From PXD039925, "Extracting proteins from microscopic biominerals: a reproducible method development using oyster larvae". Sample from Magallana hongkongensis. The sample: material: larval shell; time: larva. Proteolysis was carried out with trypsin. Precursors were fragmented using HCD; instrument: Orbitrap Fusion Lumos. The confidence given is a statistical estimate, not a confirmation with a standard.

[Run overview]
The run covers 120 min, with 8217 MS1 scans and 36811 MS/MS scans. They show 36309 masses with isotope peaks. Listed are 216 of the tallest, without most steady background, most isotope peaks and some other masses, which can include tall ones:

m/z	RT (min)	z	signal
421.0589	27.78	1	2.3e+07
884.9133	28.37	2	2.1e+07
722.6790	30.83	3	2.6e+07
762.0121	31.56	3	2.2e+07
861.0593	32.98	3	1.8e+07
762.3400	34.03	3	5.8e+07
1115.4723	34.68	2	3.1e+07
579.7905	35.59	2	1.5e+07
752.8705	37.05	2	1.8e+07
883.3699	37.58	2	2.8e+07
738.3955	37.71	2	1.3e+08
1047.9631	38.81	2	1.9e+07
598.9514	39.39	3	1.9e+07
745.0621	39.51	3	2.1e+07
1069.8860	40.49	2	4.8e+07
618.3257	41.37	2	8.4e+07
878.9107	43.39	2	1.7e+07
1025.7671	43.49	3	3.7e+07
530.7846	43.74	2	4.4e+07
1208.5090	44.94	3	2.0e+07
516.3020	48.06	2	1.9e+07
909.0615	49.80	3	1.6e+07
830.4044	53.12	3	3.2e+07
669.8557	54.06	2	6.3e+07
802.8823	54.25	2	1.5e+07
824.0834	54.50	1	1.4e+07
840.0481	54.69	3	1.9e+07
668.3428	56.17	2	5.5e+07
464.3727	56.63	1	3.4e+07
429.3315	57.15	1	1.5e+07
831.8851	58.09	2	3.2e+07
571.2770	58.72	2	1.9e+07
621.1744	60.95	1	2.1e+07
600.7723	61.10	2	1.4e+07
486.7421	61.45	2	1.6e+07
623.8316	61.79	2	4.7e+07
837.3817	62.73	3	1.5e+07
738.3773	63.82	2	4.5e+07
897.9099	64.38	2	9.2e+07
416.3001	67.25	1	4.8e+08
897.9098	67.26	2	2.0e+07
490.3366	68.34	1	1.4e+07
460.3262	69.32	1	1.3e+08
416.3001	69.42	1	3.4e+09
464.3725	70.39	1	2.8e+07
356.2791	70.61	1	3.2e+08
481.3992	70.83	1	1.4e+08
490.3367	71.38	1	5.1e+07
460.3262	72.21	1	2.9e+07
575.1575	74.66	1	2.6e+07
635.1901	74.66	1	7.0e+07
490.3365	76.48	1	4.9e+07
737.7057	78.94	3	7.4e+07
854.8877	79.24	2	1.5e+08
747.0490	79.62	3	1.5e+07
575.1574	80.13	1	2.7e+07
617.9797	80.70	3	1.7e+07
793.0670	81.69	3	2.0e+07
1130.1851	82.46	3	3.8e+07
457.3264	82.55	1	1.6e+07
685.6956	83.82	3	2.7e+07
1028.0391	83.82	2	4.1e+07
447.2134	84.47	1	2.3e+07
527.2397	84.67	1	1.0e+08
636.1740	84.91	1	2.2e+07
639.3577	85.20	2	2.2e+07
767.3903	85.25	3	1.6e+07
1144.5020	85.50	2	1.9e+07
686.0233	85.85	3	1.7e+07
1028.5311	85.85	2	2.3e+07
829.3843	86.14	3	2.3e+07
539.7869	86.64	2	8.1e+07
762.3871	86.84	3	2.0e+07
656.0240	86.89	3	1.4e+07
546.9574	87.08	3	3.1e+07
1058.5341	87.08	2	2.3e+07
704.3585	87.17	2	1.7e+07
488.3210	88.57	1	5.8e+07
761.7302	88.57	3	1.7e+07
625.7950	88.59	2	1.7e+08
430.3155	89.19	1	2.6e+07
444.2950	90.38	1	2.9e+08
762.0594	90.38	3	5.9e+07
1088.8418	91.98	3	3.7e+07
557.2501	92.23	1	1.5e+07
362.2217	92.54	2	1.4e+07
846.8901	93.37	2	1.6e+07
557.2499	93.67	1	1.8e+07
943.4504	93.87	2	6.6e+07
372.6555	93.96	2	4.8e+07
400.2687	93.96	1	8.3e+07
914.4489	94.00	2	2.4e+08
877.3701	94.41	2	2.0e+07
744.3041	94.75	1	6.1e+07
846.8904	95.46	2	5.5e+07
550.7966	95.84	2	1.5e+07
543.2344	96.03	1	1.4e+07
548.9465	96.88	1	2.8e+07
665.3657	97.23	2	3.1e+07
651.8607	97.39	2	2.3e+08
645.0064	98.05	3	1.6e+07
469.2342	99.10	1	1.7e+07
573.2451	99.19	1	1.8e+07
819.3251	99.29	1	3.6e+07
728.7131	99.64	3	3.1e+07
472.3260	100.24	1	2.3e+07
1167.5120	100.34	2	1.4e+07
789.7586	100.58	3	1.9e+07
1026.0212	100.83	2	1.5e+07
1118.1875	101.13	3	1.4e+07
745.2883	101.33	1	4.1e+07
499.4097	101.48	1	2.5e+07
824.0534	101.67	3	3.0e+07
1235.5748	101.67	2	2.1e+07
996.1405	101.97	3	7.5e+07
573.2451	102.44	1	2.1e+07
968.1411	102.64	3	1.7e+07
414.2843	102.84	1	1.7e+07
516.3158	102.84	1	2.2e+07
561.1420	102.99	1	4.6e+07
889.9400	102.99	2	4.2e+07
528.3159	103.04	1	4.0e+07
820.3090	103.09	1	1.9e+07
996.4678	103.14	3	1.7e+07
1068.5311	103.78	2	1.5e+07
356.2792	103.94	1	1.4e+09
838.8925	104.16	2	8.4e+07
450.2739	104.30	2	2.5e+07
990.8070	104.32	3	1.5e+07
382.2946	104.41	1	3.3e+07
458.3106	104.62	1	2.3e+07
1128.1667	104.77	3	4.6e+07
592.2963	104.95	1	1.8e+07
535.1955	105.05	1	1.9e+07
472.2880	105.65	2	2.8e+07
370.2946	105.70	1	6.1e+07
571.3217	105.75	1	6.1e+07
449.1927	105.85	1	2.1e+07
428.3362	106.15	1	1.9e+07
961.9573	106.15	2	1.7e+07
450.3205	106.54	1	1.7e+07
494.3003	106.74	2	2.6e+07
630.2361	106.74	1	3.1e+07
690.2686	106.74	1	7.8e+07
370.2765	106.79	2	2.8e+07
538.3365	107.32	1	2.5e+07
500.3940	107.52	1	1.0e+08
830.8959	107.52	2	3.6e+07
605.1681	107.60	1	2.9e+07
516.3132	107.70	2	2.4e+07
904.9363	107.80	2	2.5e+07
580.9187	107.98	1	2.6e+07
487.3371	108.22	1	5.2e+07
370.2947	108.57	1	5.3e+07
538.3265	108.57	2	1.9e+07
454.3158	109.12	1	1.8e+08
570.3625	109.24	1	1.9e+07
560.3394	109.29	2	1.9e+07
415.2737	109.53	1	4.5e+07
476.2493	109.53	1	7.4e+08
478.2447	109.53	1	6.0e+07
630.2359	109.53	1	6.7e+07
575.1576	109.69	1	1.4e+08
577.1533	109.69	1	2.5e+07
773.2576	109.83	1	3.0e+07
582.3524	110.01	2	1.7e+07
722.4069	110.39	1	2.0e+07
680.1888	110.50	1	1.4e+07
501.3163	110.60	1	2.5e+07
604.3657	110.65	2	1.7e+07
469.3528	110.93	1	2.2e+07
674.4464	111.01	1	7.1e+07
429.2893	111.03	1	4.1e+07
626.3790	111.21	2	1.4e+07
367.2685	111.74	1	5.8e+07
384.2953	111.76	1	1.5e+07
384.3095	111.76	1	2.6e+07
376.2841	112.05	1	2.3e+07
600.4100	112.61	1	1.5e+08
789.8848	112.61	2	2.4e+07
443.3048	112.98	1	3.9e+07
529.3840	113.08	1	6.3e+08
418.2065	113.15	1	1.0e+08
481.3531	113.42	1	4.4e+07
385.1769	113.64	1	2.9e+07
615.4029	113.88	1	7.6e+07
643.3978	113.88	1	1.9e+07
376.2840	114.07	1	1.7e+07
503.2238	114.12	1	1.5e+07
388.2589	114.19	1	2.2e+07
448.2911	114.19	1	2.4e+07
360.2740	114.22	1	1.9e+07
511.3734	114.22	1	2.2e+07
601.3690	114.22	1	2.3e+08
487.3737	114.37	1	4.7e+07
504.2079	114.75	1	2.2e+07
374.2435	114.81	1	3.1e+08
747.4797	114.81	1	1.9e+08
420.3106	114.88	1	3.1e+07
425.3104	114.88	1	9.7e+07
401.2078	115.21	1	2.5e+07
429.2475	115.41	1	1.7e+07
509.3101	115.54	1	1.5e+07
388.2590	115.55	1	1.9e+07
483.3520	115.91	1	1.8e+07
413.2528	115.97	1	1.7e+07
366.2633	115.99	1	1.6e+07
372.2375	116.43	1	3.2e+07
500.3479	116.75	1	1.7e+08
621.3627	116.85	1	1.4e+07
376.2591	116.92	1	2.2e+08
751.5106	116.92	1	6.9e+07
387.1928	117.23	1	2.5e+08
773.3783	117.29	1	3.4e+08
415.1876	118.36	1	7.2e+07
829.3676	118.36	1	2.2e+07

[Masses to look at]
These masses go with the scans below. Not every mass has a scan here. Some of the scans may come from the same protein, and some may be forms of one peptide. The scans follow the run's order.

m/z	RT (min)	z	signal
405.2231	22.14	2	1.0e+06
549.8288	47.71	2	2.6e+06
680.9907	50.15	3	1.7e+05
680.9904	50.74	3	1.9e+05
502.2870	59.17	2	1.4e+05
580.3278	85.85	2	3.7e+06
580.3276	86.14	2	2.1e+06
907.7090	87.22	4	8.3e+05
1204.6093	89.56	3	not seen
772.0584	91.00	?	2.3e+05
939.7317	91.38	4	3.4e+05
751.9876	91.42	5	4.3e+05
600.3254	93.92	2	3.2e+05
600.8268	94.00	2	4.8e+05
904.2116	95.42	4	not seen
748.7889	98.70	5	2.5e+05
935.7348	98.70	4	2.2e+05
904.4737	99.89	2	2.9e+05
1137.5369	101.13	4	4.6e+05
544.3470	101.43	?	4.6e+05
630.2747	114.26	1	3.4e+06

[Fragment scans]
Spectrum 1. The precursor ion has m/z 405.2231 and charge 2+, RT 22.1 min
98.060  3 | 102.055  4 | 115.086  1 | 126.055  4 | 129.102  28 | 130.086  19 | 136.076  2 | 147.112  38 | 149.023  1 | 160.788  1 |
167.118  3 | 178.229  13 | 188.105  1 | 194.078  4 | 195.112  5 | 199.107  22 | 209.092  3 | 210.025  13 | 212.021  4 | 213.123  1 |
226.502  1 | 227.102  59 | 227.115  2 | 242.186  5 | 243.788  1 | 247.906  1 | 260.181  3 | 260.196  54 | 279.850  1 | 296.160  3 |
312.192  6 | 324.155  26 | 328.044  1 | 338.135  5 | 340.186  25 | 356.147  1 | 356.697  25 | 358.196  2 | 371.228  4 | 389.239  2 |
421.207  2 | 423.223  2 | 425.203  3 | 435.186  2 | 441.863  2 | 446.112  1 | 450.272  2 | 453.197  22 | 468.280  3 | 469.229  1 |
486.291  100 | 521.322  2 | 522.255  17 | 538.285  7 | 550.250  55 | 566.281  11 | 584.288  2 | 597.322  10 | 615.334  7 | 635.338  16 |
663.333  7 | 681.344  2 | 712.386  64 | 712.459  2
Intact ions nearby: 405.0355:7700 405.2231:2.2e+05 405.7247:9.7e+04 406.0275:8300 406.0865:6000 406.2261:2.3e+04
Peak assignments:
147.11 → y1
260.20 → y2
389.24 → y3
486.29 → y4
615.33 → y5
712.39 → y6
356.70 → y6^2
195.11 → b2
324.16 → b3
421.21 → b4
550.25 → b5
663.33 → b6
129.10 → y1-H2O
130.09 → y1-NH3
242.19 → y2-H2O
371.23 → y3-H2O
468.28 → y4-H2O
597.32 → y5-H2O
167.12 → a2
296.16 → a3
522.26 → a5
635.34 → a6
199.11 → int(PE-CO)
209.09 → int(PE-H2O)
227.10 → int(PE)
338.14 → int(EPE-H2O)
340.19 → int(PEI)
356.15 → int(EPE)
453.20 → int(PEPE)
469.23 → int(EPEI)
566.28 → int(PEPEI)
102.06 → imm E
Putative peptide: PPEPEIK (99%)

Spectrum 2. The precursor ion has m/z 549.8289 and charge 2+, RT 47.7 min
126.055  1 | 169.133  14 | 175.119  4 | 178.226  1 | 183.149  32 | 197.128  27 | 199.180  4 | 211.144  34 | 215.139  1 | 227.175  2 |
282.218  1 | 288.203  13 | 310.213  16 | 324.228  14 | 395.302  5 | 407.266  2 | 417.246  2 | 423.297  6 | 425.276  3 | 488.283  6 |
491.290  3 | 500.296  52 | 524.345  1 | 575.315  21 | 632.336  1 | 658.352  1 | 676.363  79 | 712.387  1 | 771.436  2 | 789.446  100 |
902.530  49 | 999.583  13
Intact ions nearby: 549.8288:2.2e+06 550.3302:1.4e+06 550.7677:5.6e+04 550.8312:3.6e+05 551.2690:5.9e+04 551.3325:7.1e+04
Peak assignments:
175.12 → y1
288.20 → y2
417.25 → y3
488.28 → y4
575.32 → y5
676.36 → y6
789.45 → y7
902.53 → y8
999.58 → y9
500.30 → y9^2
197.13 → b2
310.21 → b3
423.30 → b4
524.35 → b5
658.35 → y6-H2O
771.44 → y7-H2O
491.29 → y9-H2O^2
169.13 → a2
282.22 → a3
395.30 → a4
183.15 → int(PI-CO)
199.18 → int(II-CO)
211.14 → int(PI)
215.14 → int(IT)
227.18 → int(II)
324.23 → int(PII)
425.28 → int(PIIT)
Putative peptide: VPIITSAELR (99%)

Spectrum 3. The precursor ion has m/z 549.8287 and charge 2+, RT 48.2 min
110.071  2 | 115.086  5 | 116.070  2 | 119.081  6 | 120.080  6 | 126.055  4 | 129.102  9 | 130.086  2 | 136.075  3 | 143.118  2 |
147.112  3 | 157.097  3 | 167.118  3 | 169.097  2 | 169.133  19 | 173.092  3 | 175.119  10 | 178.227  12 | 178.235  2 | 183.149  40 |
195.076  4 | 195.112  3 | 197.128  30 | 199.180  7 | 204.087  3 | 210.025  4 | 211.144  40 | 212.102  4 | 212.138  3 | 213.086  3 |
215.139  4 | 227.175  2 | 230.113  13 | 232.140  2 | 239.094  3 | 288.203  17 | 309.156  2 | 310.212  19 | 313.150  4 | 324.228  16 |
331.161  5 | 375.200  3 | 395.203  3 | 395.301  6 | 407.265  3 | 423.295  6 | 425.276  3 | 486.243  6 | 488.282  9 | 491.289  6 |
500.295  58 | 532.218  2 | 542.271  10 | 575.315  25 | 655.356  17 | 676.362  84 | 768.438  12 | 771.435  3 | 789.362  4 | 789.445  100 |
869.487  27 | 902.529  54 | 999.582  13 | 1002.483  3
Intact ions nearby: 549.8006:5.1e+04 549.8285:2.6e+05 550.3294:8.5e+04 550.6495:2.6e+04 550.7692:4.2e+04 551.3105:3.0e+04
Same precursor as scan 2 and at about the same time. Recurring here: that scan's y2, y4, y5, y6, y7, y8, y9 and y9^2.
Peak assignments:
175.12 → y1
288.20 → y2
488.28 → y4
575.32 → y5
676.36 → y6
789.45 → y7
902.53 → y8
999.58 → y9
500.30 → y9^2
197.13 → b2
310.21 → b3
423.30 → b4
771.44 → y7-H2O
491.29 → y9-H2O^2
169.13 → a2
395.30 → a4
183.15 → int(PI-CO)
199.18 → int(II-CO)
211.14 → int(PI)
215.14 → int(IT)
227.18 → int(II)
324.23 → int(PII)
425.28 → int(PIIT)
Putative peptide: VPIITSAELR (99%)

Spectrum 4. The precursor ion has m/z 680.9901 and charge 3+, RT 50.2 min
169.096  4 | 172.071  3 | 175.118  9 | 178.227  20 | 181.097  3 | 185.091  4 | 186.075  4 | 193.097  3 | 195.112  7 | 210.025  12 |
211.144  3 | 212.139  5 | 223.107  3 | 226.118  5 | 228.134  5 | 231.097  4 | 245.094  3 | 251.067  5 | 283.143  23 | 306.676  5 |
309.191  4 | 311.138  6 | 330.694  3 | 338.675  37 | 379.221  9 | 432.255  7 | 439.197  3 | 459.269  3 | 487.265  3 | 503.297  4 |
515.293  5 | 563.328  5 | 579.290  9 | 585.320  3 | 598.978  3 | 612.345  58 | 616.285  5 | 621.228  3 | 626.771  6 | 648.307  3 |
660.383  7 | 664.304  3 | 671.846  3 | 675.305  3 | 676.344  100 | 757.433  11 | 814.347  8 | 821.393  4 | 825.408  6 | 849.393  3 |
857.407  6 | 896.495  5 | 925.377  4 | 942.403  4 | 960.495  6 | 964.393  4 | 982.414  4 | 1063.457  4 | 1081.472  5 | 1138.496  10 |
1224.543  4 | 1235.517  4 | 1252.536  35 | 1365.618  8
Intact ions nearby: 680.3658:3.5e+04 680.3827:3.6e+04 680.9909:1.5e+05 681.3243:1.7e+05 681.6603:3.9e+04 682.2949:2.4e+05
Peak assignments:
175.12 → y1
432.26 → y4
579.29 → y5
676.34 → y6
338.68 → y6^2
960.50 → y9
311.14 → b2
439.20 → b3
1081.47 → b9
1138.50 → b10
1252.54 → b11
626.77 → b11^2
1365.62 → b12
515.29 → y5-CH4SO
612.35 → y6-CH4SO
306.68 → y6-CH4SO^2
896.50 → y9-CH4SO
857.41 → y16-NH3^2
964.39 → b8-H2O
1063.46 → b9-H2O
1235.52 → b11-NH3
283.14 → a2
1224.54 → a11
172.07 → int(GN)
211.14 → int(IP)
228.13 → int(NI)
245.09 → int(PM[Oxidation])
Putative peptide: FYQGFHDSVGNIPM[Oxidation]SVAR (99%)

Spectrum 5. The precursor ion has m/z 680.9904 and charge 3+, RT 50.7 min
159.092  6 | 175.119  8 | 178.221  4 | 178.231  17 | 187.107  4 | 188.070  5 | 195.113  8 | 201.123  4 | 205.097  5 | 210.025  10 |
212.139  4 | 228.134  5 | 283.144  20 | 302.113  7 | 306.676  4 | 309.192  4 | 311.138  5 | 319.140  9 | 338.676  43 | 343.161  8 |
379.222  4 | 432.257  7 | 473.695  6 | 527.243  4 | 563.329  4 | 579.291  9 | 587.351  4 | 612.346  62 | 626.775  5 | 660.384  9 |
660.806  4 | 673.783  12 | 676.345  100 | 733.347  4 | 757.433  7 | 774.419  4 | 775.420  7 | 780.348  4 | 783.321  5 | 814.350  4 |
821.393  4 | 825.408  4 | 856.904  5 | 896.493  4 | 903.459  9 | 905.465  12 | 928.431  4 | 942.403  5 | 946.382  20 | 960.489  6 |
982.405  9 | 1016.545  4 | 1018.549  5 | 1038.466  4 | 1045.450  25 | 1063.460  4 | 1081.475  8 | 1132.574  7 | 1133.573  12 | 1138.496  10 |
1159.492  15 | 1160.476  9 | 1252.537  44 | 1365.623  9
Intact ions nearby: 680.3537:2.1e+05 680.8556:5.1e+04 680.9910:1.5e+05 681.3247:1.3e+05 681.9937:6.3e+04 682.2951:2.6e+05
Same precursor as scan 4 and at about the same time. The peaks in common include that scan's b11^2, b12, y1, y4, y5, y6, y6^2 and y9.
Peak assignments:
175.12 → y1
432.26 → y4
579.29 → y5
676.35 → y6
338.68 → y6^2
960.49 → y9
311.14 → b2
780.35 → b6
982.41 → b8
1081.48 → b9
1138.50 → b10
1252.54 → b11
626.78 → b11^2
1365.62 → b12
612.35 → y6-CH4SO
306.68 → y6-CH4SO^2
896.49 → y9-CH4SO
856.90 → y16-H2O^2
1063.46 → b9-H2O
283.14 → a2
187.11 → int(SV)
205.10 → int(GF)
228.13 → int(NI)
Putative peptide: FYQGFHDSVGNIPM[Oxidation]SVAR (99%)

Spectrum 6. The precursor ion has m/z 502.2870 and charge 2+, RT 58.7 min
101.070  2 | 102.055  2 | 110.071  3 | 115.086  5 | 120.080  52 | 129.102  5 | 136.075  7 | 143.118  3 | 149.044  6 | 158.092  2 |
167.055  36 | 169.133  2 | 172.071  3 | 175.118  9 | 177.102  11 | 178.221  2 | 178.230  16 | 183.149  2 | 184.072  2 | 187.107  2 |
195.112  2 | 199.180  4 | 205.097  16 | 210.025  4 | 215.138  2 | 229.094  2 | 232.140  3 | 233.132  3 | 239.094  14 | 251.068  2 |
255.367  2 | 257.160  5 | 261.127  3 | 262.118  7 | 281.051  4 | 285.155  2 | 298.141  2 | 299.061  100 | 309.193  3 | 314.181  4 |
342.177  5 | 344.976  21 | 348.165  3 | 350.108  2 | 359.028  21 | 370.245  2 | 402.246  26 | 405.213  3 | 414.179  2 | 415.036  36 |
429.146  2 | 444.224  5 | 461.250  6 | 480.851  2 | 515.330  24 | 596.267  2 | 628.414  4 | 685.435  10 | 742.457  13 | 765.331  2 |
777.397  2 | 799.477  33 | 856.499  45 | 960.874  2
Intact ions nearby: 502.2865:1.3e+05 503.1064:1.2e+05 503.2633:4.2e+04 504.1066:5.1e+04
Peak assignments:
175.12 → y1
232.14 → y2
402.25 → y4
515.33 → y5
628.41 → y6
685.44 → y7
742.46 → y8
799.48 → y9
856.50 → y10
205.10 → b2
262.12 → b3
158.09 → y1-NH3
177.10 → a2
172.07 → int(GGG)
229.09 → int(GGGG)
285.16 → int(GGGL)
120.08 → imm F
Putative peptide: FGGGGLLGLGR (99%)

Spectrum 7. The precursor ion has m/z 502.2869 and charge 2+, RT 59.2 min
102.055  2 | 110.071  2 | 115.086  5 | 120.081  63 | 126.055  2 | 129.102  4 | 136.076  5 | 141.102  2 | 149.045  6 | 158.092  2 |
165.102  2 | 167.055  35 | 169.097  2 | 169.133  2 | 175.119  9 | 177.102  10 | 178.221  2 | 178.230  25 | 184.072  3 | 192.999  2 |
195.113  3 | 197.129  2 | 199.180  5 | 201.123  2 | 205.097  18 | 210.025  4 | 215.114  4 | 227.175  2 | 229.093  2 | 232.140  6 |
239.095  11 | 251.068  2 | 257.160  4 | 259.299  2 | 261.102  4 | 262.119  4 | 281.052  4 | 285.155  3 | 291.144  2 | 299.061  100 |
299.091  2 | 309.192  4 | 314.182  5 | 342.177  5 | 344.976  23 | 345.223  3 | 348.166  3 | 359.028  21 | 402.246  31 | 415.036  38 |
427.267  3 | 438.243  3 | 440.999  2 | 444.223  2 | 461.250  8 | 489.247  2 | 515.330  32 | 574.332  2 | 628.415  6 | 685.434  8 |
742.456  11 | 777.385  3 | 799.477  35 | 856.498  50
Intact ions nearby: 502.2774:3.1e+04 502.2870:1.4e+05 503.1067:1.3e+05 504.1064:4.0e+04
Same precursor as scan 6. Shared peaks include that scan's y2, y4, y5, y6, y7, y8, y9 and y10.
Peak assignments:
175.12 → y1
232.14 → y2
345.22 → y3
402.25 → y4
515.33 → y5
628.42 → y6
685.43 → y7
742.46 → y8
799.48 → y9
856.50 → y10
205.10 → b2
262.12 → b3
489.25 → b6
158.09 → y1-NH3
215.11 → y2-NH3
177.10 → a2
461.25 → a6
199.18 → int(LL-CO)
227.18 → int(LL)
229.09 → int(GGGG)
285.16 → int(GGGL)
120.08 → imm F
Putative peptide: FGGGGLLGLGR (99%)

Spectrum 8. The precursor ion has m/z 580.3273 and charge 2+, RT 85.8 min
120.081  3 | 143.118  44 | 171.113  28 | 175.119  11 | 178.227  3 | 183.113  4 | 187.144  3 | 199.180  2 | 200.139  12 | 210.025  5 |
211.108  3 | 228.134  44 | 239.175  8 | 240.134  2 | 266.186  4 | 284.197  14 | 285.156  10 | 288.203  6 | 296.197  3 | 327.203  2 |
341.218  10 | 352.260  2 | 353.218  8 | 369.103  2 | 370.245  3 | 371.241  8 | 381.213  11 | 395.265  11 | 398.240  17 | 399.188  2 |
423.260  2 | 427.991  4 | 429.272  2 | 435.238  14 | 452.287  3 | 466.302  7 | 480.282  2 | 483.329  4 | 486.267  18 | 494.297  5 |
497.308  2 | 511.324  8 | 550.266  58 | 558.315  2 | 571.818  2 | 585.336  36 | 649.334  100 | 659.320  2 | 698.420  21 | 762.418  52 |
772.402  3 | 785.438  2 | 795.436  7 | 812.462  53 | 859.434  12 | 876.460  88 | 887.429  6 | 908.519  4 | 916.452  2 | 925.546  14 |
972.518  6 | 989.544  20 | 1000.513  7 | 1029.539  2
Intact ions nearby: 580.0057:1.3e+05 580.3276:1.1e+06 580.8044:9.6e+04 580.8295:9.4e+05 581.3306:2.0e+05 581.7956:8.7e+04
Peak assignments:
175.12 → y1
288.20 → y2
435.24 → y3
550.27 → y4
649.33 → y5
762.42 → y6
876.46 → y7
989.54 → y8
171.11 → b2
284.20 → b3
398.24 → b4
511.32 → b5
371.24 → y3-CH4SO
585.34 → y5-CH4SO
698.42 → y6-CH4SO
812.46 → y7-CH4SO
859.43 → y7-NH3
925.55 → y8-CH4SO
972.52 → y8-NH3
486.27 → y8-H2O^2
266.19 → b3-H2O
381.21 → b4-NH3
494.30 → b5-NH3
143.12 → a2
370.25 → a4
483.33 → a5
571.82 → prec-NH3^2
200.14 → int(IN-CO)
228.13 → int(IN)
327.20 → int(NLV)
341.22 → int(IIN)
Putative peptide: GIINLVDM[Oxidation]IR (99%)

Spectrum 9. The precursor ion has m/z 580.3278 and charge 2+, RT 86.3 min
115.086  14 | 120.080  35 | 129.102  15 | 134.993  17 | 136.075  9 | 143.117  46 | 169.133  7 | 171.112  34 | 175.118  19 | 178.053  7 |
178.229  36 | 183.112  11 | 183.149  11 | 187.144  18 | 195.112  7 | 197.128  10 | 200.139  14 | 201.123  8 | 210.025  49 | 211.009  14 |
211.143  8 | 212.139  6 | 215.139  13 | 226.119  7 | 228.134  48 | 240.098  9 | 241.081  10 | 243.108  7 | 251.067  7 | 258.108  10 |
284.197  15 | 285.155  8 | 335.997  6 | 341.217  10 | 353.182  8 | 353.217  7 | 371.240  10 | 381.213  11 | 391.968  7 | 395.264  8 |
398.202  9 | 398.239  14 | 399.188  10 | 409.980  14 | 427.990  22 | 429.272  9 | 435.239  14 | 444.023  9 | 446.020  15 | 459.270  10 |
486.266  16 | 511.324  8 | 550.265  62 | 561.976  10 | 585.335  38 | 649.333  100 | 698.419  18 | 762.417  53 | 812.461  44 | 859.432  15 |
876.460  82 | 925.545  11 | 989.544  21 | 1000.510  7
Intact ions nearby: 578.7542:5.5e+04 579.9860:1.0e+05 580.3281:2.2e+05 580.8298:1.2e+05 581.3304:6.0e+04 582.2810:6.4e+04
Same precursor as scan 8 and at about the same time. Recurring here: scan 8's b5, y1, y3, y4, y5, y6, y7 and y8.
Peak assignments:
175.12 → y1
435.24 → y3
550.27 → y4
649.33 → y5
762.42 → y6
876.46 → y7
989.54 → y8
171.11 → b2
284.20 → b3
398.24 → b4
511.32 → b5
371.24 → y3-CH4SO
585.34 → y5-CH4SO
698.42 → y6-CH4SO
812.46 → y7-CH4SO
859.43 → y7-NH3
925.55 → y8-CH4SO
486.27 → y8-H2O^2
381.21 → b4-NH3
143.12 → a2
200.14 → int(IN-CO)
228.13 → int(IN)
341.22 → int(IIN)
Putative peptide: GIINLVDM[Oxidation]IR (99%)

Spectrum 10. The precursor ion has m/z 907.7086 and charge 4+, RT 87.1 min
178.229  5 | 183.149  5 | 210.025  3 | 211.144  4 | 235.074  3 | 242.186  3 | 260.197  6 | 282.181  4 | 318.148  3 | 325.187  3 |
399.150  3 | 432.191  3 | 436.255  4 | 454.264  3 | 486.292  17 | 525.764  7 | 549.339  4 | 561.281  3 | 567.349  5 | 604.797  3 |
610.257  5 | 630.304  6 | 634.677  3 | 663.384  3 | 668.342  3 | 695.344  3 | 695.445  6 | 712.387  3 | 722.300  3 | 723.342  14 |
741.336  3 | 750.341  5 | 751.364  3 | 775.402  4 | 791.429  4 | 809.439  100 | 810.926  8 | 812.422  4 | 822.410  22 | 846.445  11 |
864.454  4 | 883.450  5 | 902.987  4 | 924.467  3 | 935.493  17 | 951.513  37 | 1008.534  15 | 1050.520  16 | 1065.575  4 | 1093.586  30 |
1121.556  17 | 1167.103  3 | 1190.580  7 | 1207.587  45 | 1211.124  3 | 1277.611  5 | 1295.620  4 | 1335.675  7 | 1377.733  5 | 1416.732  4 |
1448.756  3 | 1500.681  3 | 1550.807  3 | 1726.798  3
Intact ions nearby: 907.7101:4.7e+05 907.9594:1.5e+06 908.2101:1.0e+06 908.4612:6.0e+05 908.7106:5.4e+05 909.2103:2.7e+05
Compared with scan 1, the neutral mass is about 2818.37 Da heavier. Shared peaks include that scan's y2, y4 and y6.
Peak assignments:
260.20 → y2
486.29 → y4
712.39 → y6
809.44 → y7
924.47 → y8
1207.59 → y11
1335.68 → y12
668.34 → y12^2
1448.76 → y13
775.40 → y14^2
810.93 → y15^2
846.45 → y16^2
902.99 → y17^2
951.51 → y18^2
634.68 → y18^3
1008.53 → y19^2
1093.59 → y21^2
1167.10 → y22^2
610.26 → b6
723.34 → b7
822.41 → b8
935.49 → b9
1050.52 → b10
525.76 → b10^2
1121.56 → b11
561.28 → b11^2
604.80 → b12^2
1295.62 → b13
750.34 → b15^2
1726.80 → b17
1211.12 → b24^2
242.19 → y2-H2O
791.43 → y7-H2O
1190.58 → b12-H2O
1277.61 → b13-H2O
741.34 → b15-H2O^2
695.34 → a7
183.15 → int(PL-CO)
211.14 → int(PL)
235.07 → int(SM[Oxidation])
282.18 → int(PLA)
318.15 → int(M[Oxidation]GL)
325.19 → int(LNP)
399.15 → int(PGED)
432.19 → int(M[Oxidation]GLN)
454.26 → int(PLAAT)
567.35 → int(PLAATL)
Putative peptide: AN[Deamidated]GQTHIVIDASSM[Oxidation]GLNPLAATLKPGEDPPEPEIK (85%); or ANGQ[Deamidated]THIVIDASSM[Oxidation]GLNPLAATLKPGEDPPEPEIK (5%)
Positional isomers that this scan does not fully resolve.

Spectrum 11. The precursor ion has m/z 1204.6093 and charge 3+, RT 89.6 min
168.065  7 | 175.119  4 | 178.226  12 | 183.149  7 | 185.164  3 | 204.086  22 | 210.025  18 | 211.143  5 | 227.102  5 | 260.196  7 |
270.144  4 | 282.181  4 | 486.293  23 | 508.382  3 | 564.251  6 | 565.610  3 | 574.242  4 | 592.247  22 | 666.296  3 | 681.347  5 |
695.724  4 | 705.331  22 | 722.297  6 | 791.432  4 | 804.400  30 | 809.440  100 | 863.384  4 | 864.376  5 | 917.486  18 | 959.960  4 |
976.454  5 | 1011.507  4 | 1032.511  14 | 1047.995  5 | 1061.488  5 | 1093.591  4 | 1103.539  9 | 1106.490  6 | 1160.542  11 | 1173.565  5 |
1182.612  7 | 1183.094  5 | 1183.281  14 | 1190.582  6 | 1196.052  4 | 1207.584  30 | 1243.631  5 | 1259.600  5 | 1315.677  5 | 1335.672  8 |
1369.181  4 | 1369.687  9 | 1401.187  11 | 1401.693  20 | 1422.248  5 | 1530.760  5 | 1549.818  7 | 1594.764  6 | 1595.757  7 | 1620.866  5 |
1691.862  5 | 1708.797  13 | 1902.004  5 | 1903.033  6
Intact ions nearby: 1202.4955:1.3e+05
Relative to scan 10, this peptide measures about 16.00 Da lighter. Recurring here: that scan's y2, y4, y7, y11, y12 and y21^2.
Peak assignments:
260.20 → y2
486.29 → y4
809.44 → y7
1207.58 → y11
1335.67 → y12
1549.82 → y14
1620.87 → y15
1691.86 → y16
1902.00 → y18
1093.59 → y21^2
791.43 → y7-H2O
592.25 → b6-H2O
705.33 → b7-H2O
804.40 → b8-H2O
917.49 → b9-H2O
1032.51 → b10-H2O
1103.54 → b11-H2O
1190.58 → b12-H2O
183.15 → int(PL-CO)
211.14 → int(PL)
227.10 → int(PE)
282.18 → int(PLA)
Putative peptide: AN[Deamidated]GQTHIVIDASSMGLNPLAATLKPGEDPPEPEIK (85%)

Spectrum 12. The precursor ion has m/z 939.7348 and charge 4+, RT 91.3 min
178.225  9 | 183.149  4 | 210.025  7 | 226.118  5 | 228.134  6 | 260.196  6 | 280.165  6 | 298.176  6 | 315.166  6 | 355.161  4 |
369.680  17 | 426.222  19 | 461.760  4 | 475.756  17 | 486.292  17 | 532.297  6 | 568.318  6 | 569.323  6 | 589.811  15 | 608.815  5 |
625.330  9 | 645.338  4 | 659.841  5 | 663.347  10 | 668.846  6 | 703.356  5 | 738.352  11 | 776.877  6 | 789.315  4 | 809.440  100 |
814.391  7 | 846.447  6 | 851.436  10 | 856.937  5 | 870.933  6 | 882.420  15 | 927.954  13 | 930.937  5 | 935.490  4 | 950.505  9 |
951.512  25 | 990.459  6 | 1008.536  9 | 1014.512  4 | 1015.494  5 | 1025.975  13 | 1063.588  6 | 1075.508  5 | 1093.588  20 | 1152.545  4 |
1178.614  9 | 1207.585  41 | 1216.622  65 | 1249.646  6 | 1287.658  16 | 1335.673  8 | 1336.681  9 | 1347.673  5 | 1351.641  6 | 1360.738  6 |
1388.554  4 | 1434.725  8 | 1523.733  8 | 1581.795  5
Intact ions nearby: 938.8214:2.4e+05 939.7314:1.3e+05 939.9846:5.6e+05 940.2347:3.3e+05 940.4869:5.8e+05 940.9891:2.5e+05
Relative to scan 10, the neutral mass is about 128.10 Da heavier. Shared peaks include scan 10's y4, y7, y11, y12, y16^2, y18^2, y19^2 and y21^2. Moved by the same mass: scan 10's b6 to 738.35 (b7 here), b7 to 851.44 (b8 here), b8 to 950.51 (b9 here), b9 to 1063.59 (b10 here), b10 to 1178.61 (b11 here).
Peak assignments:
260.20 → y2
486.29 → y4
809.44 → y7
1207.59 → y11
1335.67 → y12
846.45 → y16^2
951.51 → y18^2
1008.54 → y19^2
1093.59 → y21^2
315.17 → b3
738.35 → b7
369.68 → b7^2
851.44 → b8
426.22 → b8^2
950.51 → b9
475.76 → b9^2
1063.59 → b10
532.30 → b10^2
1178.61 → b11
589.81 → b11^2
1249.65 → b12
625.33 → b12^2
1336.68 → b13
668.85 → b13^2
814.39 → b16^2
870.93 → b17^2
927.95 → b18^2
355.16 → b4-NH3
659.84 → b13-H2O^2
703.36 → b14-H2O^2
776.88 → b15-H2O^2
228.13 → int(LN)
Putative peptide: KAN[Deamidated]GQTHIVIDASSM[Oxidation]GLNPLAATLKPGEDPPEPEIK (95%)

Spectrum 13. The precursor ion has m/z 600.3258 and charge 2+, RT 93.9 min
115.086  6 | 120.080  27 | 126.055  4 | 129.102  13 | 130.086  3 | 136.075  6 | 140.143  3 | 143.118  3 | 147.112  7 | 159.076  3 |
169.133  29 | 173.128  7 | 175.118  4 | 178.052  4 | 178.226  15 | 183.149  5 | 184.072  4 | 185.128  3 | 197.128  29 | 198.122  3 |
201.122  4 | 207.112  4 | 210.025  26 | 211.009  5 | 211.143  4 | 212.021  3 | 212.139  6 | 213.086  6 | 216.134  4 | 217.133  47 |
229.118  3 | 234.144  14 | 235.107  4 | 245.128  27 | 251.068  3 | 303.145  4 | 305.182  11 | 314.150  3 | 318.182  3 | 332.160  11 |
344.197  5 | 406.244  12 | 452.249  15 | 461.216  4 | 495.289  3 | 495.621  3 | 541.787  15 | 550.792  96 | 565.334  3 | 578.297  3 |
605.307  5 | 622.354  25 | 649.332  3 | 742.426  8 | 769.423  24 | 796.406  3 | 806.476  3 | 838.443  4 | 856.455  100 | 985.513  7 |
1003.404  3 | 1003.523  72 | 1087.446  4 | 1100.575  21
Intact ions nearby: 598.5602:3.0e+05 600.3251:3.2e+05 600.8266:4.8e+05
Peak assignments:
147.11 → y1
234.14 → y2
305.18 → y3
452.25 → y4
565.33 → y5
622.35 → y6
769.42 → y7
856.46 → y8
1003.52 → y9
1100.58 → y10
550.79 → y10^2
197.13 → b2
344.20 → b3
578.30 → b5
129.10 → y1-H2O
130.09 → y1-NH3
216.13 → y2-H2O
838.44 → y8-H2O
985.51 → y9-H2O
541.79 → y10-H2O^2
169.13 → a2
159.08 → int(AS)
207.11 → int(FS-CO)
217.13 → int(PF-CO)
235.11 → int(FS)
245.13 → int(PF)
314.15 → int(PFS-H2O)
318.18 → int(FGL)
332.16 → int(PFS)
649.33 → int(PFSFGL)
120.08 → imm F
Putative peptide: VPFSFGLFASK (99%)

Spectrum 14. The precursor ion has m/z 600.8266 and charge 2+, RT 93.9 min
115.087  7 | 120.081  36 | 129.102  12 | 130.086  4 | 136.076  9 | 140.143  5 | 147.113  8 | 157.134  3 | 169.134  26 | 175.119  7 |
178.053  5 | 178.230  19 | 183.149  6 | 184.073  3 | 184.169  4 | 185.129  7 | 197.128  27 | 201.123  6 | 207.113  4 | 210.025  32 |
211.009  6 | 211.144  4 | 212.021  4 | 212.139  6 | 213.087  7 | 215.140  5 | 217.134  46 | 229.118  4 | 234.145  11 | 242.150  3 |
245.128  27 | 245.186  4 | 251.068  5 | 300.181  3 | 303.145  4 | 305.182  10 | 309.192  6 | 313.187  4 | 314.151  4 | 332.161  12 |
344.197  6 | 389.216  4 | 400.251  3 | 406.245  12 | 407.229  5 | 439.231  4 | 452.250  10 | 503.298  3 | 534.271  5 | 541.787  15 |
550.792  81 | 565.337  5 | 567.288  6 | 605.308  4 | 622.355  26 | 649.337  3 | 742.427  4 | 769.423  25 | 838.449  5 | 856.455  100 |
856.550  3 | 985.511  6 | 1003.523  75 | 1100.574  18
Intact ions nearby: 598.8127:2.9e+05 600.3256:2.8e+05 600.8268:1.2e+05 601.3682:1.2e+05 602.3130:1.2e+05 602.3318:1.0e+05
Peak assignments:
147.11 → y1
234.15 → y2
305.18 → y3
452.25 → y4
565.34 → y5
622.36 → y6
769.42 → y7
856.46 → y8
1003.52 → y9
1100.57 → y10
550.79 → y10^2
197.13 → b2
344.20 → b3
129.10 → y1-H2O
130.09 → y1-NH3
838.45 → y8-H2O
985.51 → y9-H2O
541.79 → y10-H2O^2
169.13 → a2
217.13 → int(PF-CO)
245.13 → int(PF)
314.15 → int(PFS-H2O)
332.16 → int(PFS)
389.22 → int(GLFA)
649.34 → int(PFSFGL)
120.08 → imm F
Putative peptide: VPFSFGLFASK selected as M+1 (99%)

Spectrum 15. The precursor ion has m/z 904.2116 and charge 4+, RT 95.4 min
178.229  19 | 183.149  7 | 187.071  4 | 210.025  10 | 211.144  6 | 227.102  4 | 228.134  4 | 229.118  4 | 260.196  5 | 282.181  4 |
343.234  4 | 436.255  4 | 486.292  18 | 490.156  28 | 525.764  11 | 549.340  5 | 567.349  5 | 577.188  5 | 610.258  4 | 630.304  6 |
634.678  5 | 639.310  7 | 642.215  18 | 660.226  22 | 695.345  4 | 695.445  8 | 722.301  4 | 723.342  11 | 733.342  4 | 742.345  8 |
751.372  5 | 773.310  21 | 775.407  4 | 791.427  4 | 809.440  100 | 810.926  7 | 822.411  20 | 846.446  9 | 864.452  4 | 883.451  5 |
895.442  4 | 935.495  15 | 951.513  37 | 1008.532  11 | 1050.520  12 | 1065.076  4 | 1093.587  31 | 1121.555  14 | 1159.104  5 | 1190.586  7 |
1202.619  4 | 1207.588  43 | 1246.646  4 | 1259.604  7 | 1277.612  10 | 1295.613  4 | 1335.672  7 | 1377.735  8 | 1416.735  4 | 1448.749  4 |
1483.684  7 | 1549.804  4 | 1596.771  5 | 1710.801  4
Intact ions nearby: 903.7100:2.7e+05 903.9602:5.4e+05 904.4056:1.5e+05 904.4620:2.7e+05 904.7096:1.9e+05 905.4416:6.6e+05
Peak assignments:
260.20 → y2
486.29 → y4
809.44 → y7
1207.59 → y11
1335.67 → y12
1448.75 → y13
1549.80 → y14
775.41 → y14^2
810.93 → y15^2
846.45 → y16^2
951.51 → y18^2
634.68 → y18^3
1008.53 → y19^2
1065.08 → y20^2
1093.59 → y21^2
1159.10 → y22^2
1202.62 → y23^2
187.07 → b2
610.26 → b6
723.34 → b7
822.41 → b8
935.50 → b9
1050.52 → b10
525.76 → b10^2
1121.56 → b11
1295.61 → b13
1483.68 → b15
742.35 → b15^2
1596.77 → b16
1710.80 → b17
791.43 → y7-H2O
1190.59 → b12-H2O
1277.61 → b13-H2O
639.31 → b13-H2O^2
733.34 → b15-H2O^2
695.35 → a7
183.15 → int(PL-CO)
211.14 → int(PL)
227.10 → int(PE)
228.13 → int(LN)
229.12 → int(ID)
282.18 → int(PLA)
343.23 → int(TLK)
567.35 → int(PLAATL)
Putative peptide: AN[Deamidated]GQTHIVIDASSMGLNPLAATLKPGEDPPEPEIK selected as M+2 (90%)

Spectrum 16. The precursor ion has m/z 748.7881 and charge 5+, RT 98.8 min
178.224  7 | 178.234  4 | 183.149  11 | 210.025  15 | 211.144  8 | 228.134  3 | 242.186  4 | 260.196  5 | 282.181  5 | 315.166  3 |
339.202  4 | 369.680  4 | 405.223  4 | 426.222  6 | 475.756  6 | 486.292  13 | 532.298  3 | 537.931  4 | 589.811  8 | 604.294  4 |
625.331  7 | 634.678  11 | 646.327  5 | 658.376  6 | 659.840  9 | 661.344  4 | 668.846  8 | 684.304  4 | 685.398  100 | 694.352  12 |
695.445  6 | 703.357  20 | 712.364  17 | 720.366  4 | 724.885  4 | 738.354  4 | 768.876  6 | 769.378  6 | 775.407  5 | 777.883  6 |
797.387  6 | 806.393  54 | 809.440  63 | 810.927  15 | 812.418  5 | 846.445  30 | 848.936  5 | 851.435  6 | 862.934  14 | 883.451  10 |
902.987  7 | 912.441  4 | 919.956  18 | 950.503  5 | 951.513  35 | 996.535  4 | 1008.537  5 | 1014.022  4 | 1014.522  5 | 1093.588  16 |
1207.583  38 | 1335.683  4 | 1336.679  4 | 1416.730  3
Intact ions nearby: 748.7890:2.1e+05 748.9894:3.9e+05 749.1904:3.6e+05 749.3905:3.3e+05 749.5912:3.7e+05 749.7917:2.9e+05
Against scan 12, the neutral mass is about 16.01 Da lighter. Shared peaks include scan 12's y4, y7, y11, y12, y16^2, y18^2, y19^2 and y21^2. Moved by the same mass, divided by the ion's charge: that scan's b16^2 to 806.39, b17^2 to 862.93, b18^2 to 919.96.
Peak assignments:
260.20 → y2
486.29 → y4
809.44 → y7
405.22 → y7^2
1207.58 → y11
604.29 → y11^2
1335.68 → y12
724.89 → y13^2
775.41 → y14^2
810.93 → y15^2
846.45 → y16^2
902.99 → y17^2
951.51 → y18^2
634.68 → y18^3
1008.54 → y19^2
1093.59 → y21^2
315.17 → b3
738.35 → b7
369.68 → b7^2
851.44 → b8
426.22 → b8^2
950.50 → b9
475.76 → b9^2
532.30 → b10^2
589.81 → b11^2
625.33 → b12^2
1336.68 → b13
668.85 → b13^2
712.36 → b14^2
777.88 → b15^2
806.39 → b16^2
537.93 → b16^3
862.93 → b17^2
919.96 → b18^2
242.19 → y2-H2O
659.84 → b13-H2O^2
703.36 → b14-H2O^2
768.88 → b15-H2O^2
797.39 → b16-H2O^2
183.15 → int(PL-CO)
211.14 → int(PL)
228.13 → int(LN)
282.18 → int(PLA)
769.38 → b15-H2O^2 isotope
Putative peptide: KAN[Deamidated]GQTHIVIDASSMGLNPLAATLKPGEDPPEPEIK (95%)

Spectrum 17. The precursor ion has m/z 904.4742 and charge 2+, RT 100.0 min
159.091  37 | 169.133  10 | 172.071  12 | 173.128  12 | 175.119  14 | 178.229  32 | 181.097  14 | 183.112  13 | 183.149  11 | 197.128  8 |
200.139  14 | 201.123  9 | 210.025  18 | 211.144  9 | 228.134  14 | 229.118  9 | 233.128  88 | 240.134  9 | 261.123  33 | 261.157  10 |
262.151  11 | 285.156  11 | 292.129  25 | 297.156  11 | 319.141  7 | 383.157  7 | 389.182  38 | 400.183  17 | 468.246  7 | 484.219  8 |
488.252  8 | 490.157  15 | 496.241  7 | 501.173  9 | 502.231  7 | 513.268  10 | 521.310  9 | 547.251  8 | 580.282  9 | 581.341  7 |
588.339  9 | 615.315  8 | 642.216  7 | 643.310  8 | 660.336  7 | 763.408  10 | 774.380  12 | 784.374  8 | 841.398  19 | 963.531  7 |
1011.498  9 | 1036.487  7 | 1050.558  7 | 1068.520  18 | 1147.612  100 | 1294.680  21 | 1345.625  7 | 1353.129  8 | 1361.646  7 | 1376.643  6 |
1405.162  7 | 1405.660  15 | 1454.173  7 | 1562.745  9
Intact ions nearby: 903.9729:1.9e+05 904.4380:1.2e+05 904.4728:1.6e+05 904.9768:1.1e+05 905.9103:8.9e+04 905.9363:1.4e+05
Peak assignments:
261.16 → y2
521.31 → y4
763.41 → y6
963.53 → y8
1050.56 → y9
1147.61 → y10
1294.68 → y11
172.07 → b2
285.16 → b3
400.18 → b4
513.27 → b5
660.34 → b6
383.16 → b4-NH3
496.24 → b5-NH3
643.31 → b6-NH3
Putative peptide: GNLDLFPSSINQFINK selected as M+1 (99%)

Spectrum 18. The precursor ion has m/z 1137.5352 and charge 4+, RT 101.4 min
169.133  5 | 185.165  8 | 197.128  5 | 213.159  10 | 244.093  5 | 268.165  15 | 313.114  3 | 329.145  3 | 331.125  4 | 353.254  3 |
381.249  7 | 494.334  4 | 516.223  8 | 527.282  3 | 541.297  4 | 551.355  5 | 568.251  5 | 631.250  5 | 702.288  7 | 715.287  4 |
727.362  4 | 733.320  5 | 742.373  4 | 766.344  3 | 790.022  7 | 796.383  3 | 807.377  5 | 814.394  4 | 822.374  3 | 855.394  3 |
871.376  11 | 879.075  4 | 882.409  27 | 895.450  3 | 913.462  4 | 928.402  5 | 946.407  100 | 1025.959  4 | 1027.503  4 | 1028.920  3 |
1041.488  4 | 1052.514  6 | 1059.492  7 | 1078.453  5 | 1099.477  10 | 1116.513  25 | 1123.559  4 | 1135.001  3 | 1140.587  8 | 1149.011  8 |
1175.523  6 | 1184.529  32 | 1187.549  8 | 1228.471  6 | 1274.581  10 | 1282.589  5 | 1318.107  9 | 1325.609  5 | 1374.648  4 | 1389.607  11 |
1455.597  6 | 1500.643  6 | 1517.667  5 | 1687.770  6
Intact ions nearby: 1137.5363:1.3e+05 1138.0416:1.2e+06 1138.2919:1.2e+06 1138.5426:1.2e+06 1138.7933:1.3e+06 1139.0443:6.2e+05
Peak assignments: no assignments
Putative peptide: not identified

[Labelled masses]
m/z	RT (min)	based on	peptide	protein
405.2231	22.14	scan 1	PPEPEIK	Uncharacterized protein (A0A8W8NS15)
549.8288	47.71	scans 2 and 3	VPIITSAELR	Uncharacterized protein (A0A8W8NS15)
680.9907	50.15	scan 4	FYQGFHDSVGNIPM[Oxidation]SVAR	Uncharacterized protein (K1PRX2)
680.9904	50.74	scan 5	FYQGFHDSVGNIPM[Oxidation]SVAR	Uncharacterized protein (K1PRX2)
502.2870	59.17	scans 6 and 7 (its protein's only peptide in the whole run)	FGGGGLLGLGR	Uncharacterized protein (A0A8W8NWI2) (rests on one peptide)
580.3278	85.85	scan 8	GIINLVDM[Oxidation]IR	Uncharacterized protein (K1PRX2)
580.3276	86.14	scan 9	GIINLVDM[Oxidation]IR	Uncharacterized protein (K1PRX2)
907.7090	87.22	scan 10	AN[Deamidated]GQTHIVIDASSM[Oxidation]GLNPLAATLKPGEDPPEPEIK (site uncertain)	Uncharacterized protein (A0A8W8NS15)
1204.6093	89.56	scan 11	AN[Deamidated]GQTHIVIDASSMGLNPLAATLKPGEDPPEPEIK	Uncharacterized protein (A0A8W8NS15)
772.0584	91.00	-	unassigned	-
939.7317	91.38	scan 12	KAN[Deamidated]GQTHIVIDASSM[Oxidation]GLNPLAATLKPGEDPPEPEIK	Uncharacterized protein (A0A8W8NS15)
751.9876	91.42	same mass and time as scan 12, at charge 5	KAN[Deamidated]GQTHIVIDASSM[Oxidation]GLNPLAATLKPGEDPPEPEIK	Uncharacterized protein (A0A8W8NS15)
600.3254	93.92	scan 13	VPFSFGLFASK	Uncharacterized protein (K1PRX2)
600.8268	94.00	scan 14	VPFSFGLFASK selected as M+1	Uncharacterized protein (K1PRX2)
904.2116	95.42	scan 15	AN[Deamidated]GQTHIVIDASSMGLNPLAATLKPGEDPPEPEIK selected as M+2	Uncharacterized protein (A0A8W8NS15)
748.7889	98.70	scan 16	KAN[Deamidated]GQTHIVIDASSMGLNPLAATLKPGEDPPEPEIK	Uncharacterized protein (A0A8W8NS15)
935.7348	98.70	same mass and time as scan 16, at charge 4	KAN[Deamidated]GQTHIVIDASSMGLNPLAATLKPGEDPPEPEIK	Uncharacterized protein (A0A8W8NS15)
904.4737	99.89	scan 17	GNLDLFPSSINQFINK selected as M+1	Uncharacterized protein (K1PRX2)
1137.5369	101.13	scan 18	unassigned	-
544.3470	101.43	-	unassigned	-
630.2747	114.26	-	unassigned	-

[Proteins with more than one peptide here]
- Scans 1, 2, 3, 10, 11, 12, 15 and 16: 4 peptides of Uncharacterized protein (A0A8W8NS15, Magallana gigas). These scans cover residues 139-148 and 286-321 of its 328 residues.
- Scans 4, 5, 8, 9, 13, 14 and 17: 4 peptides of Uncharacterized protein (CGI_10009447, K1PRX2, Magallana gigas). These scans cover residues 70-85, 566-576 and 985-1012 of its 1632 residues.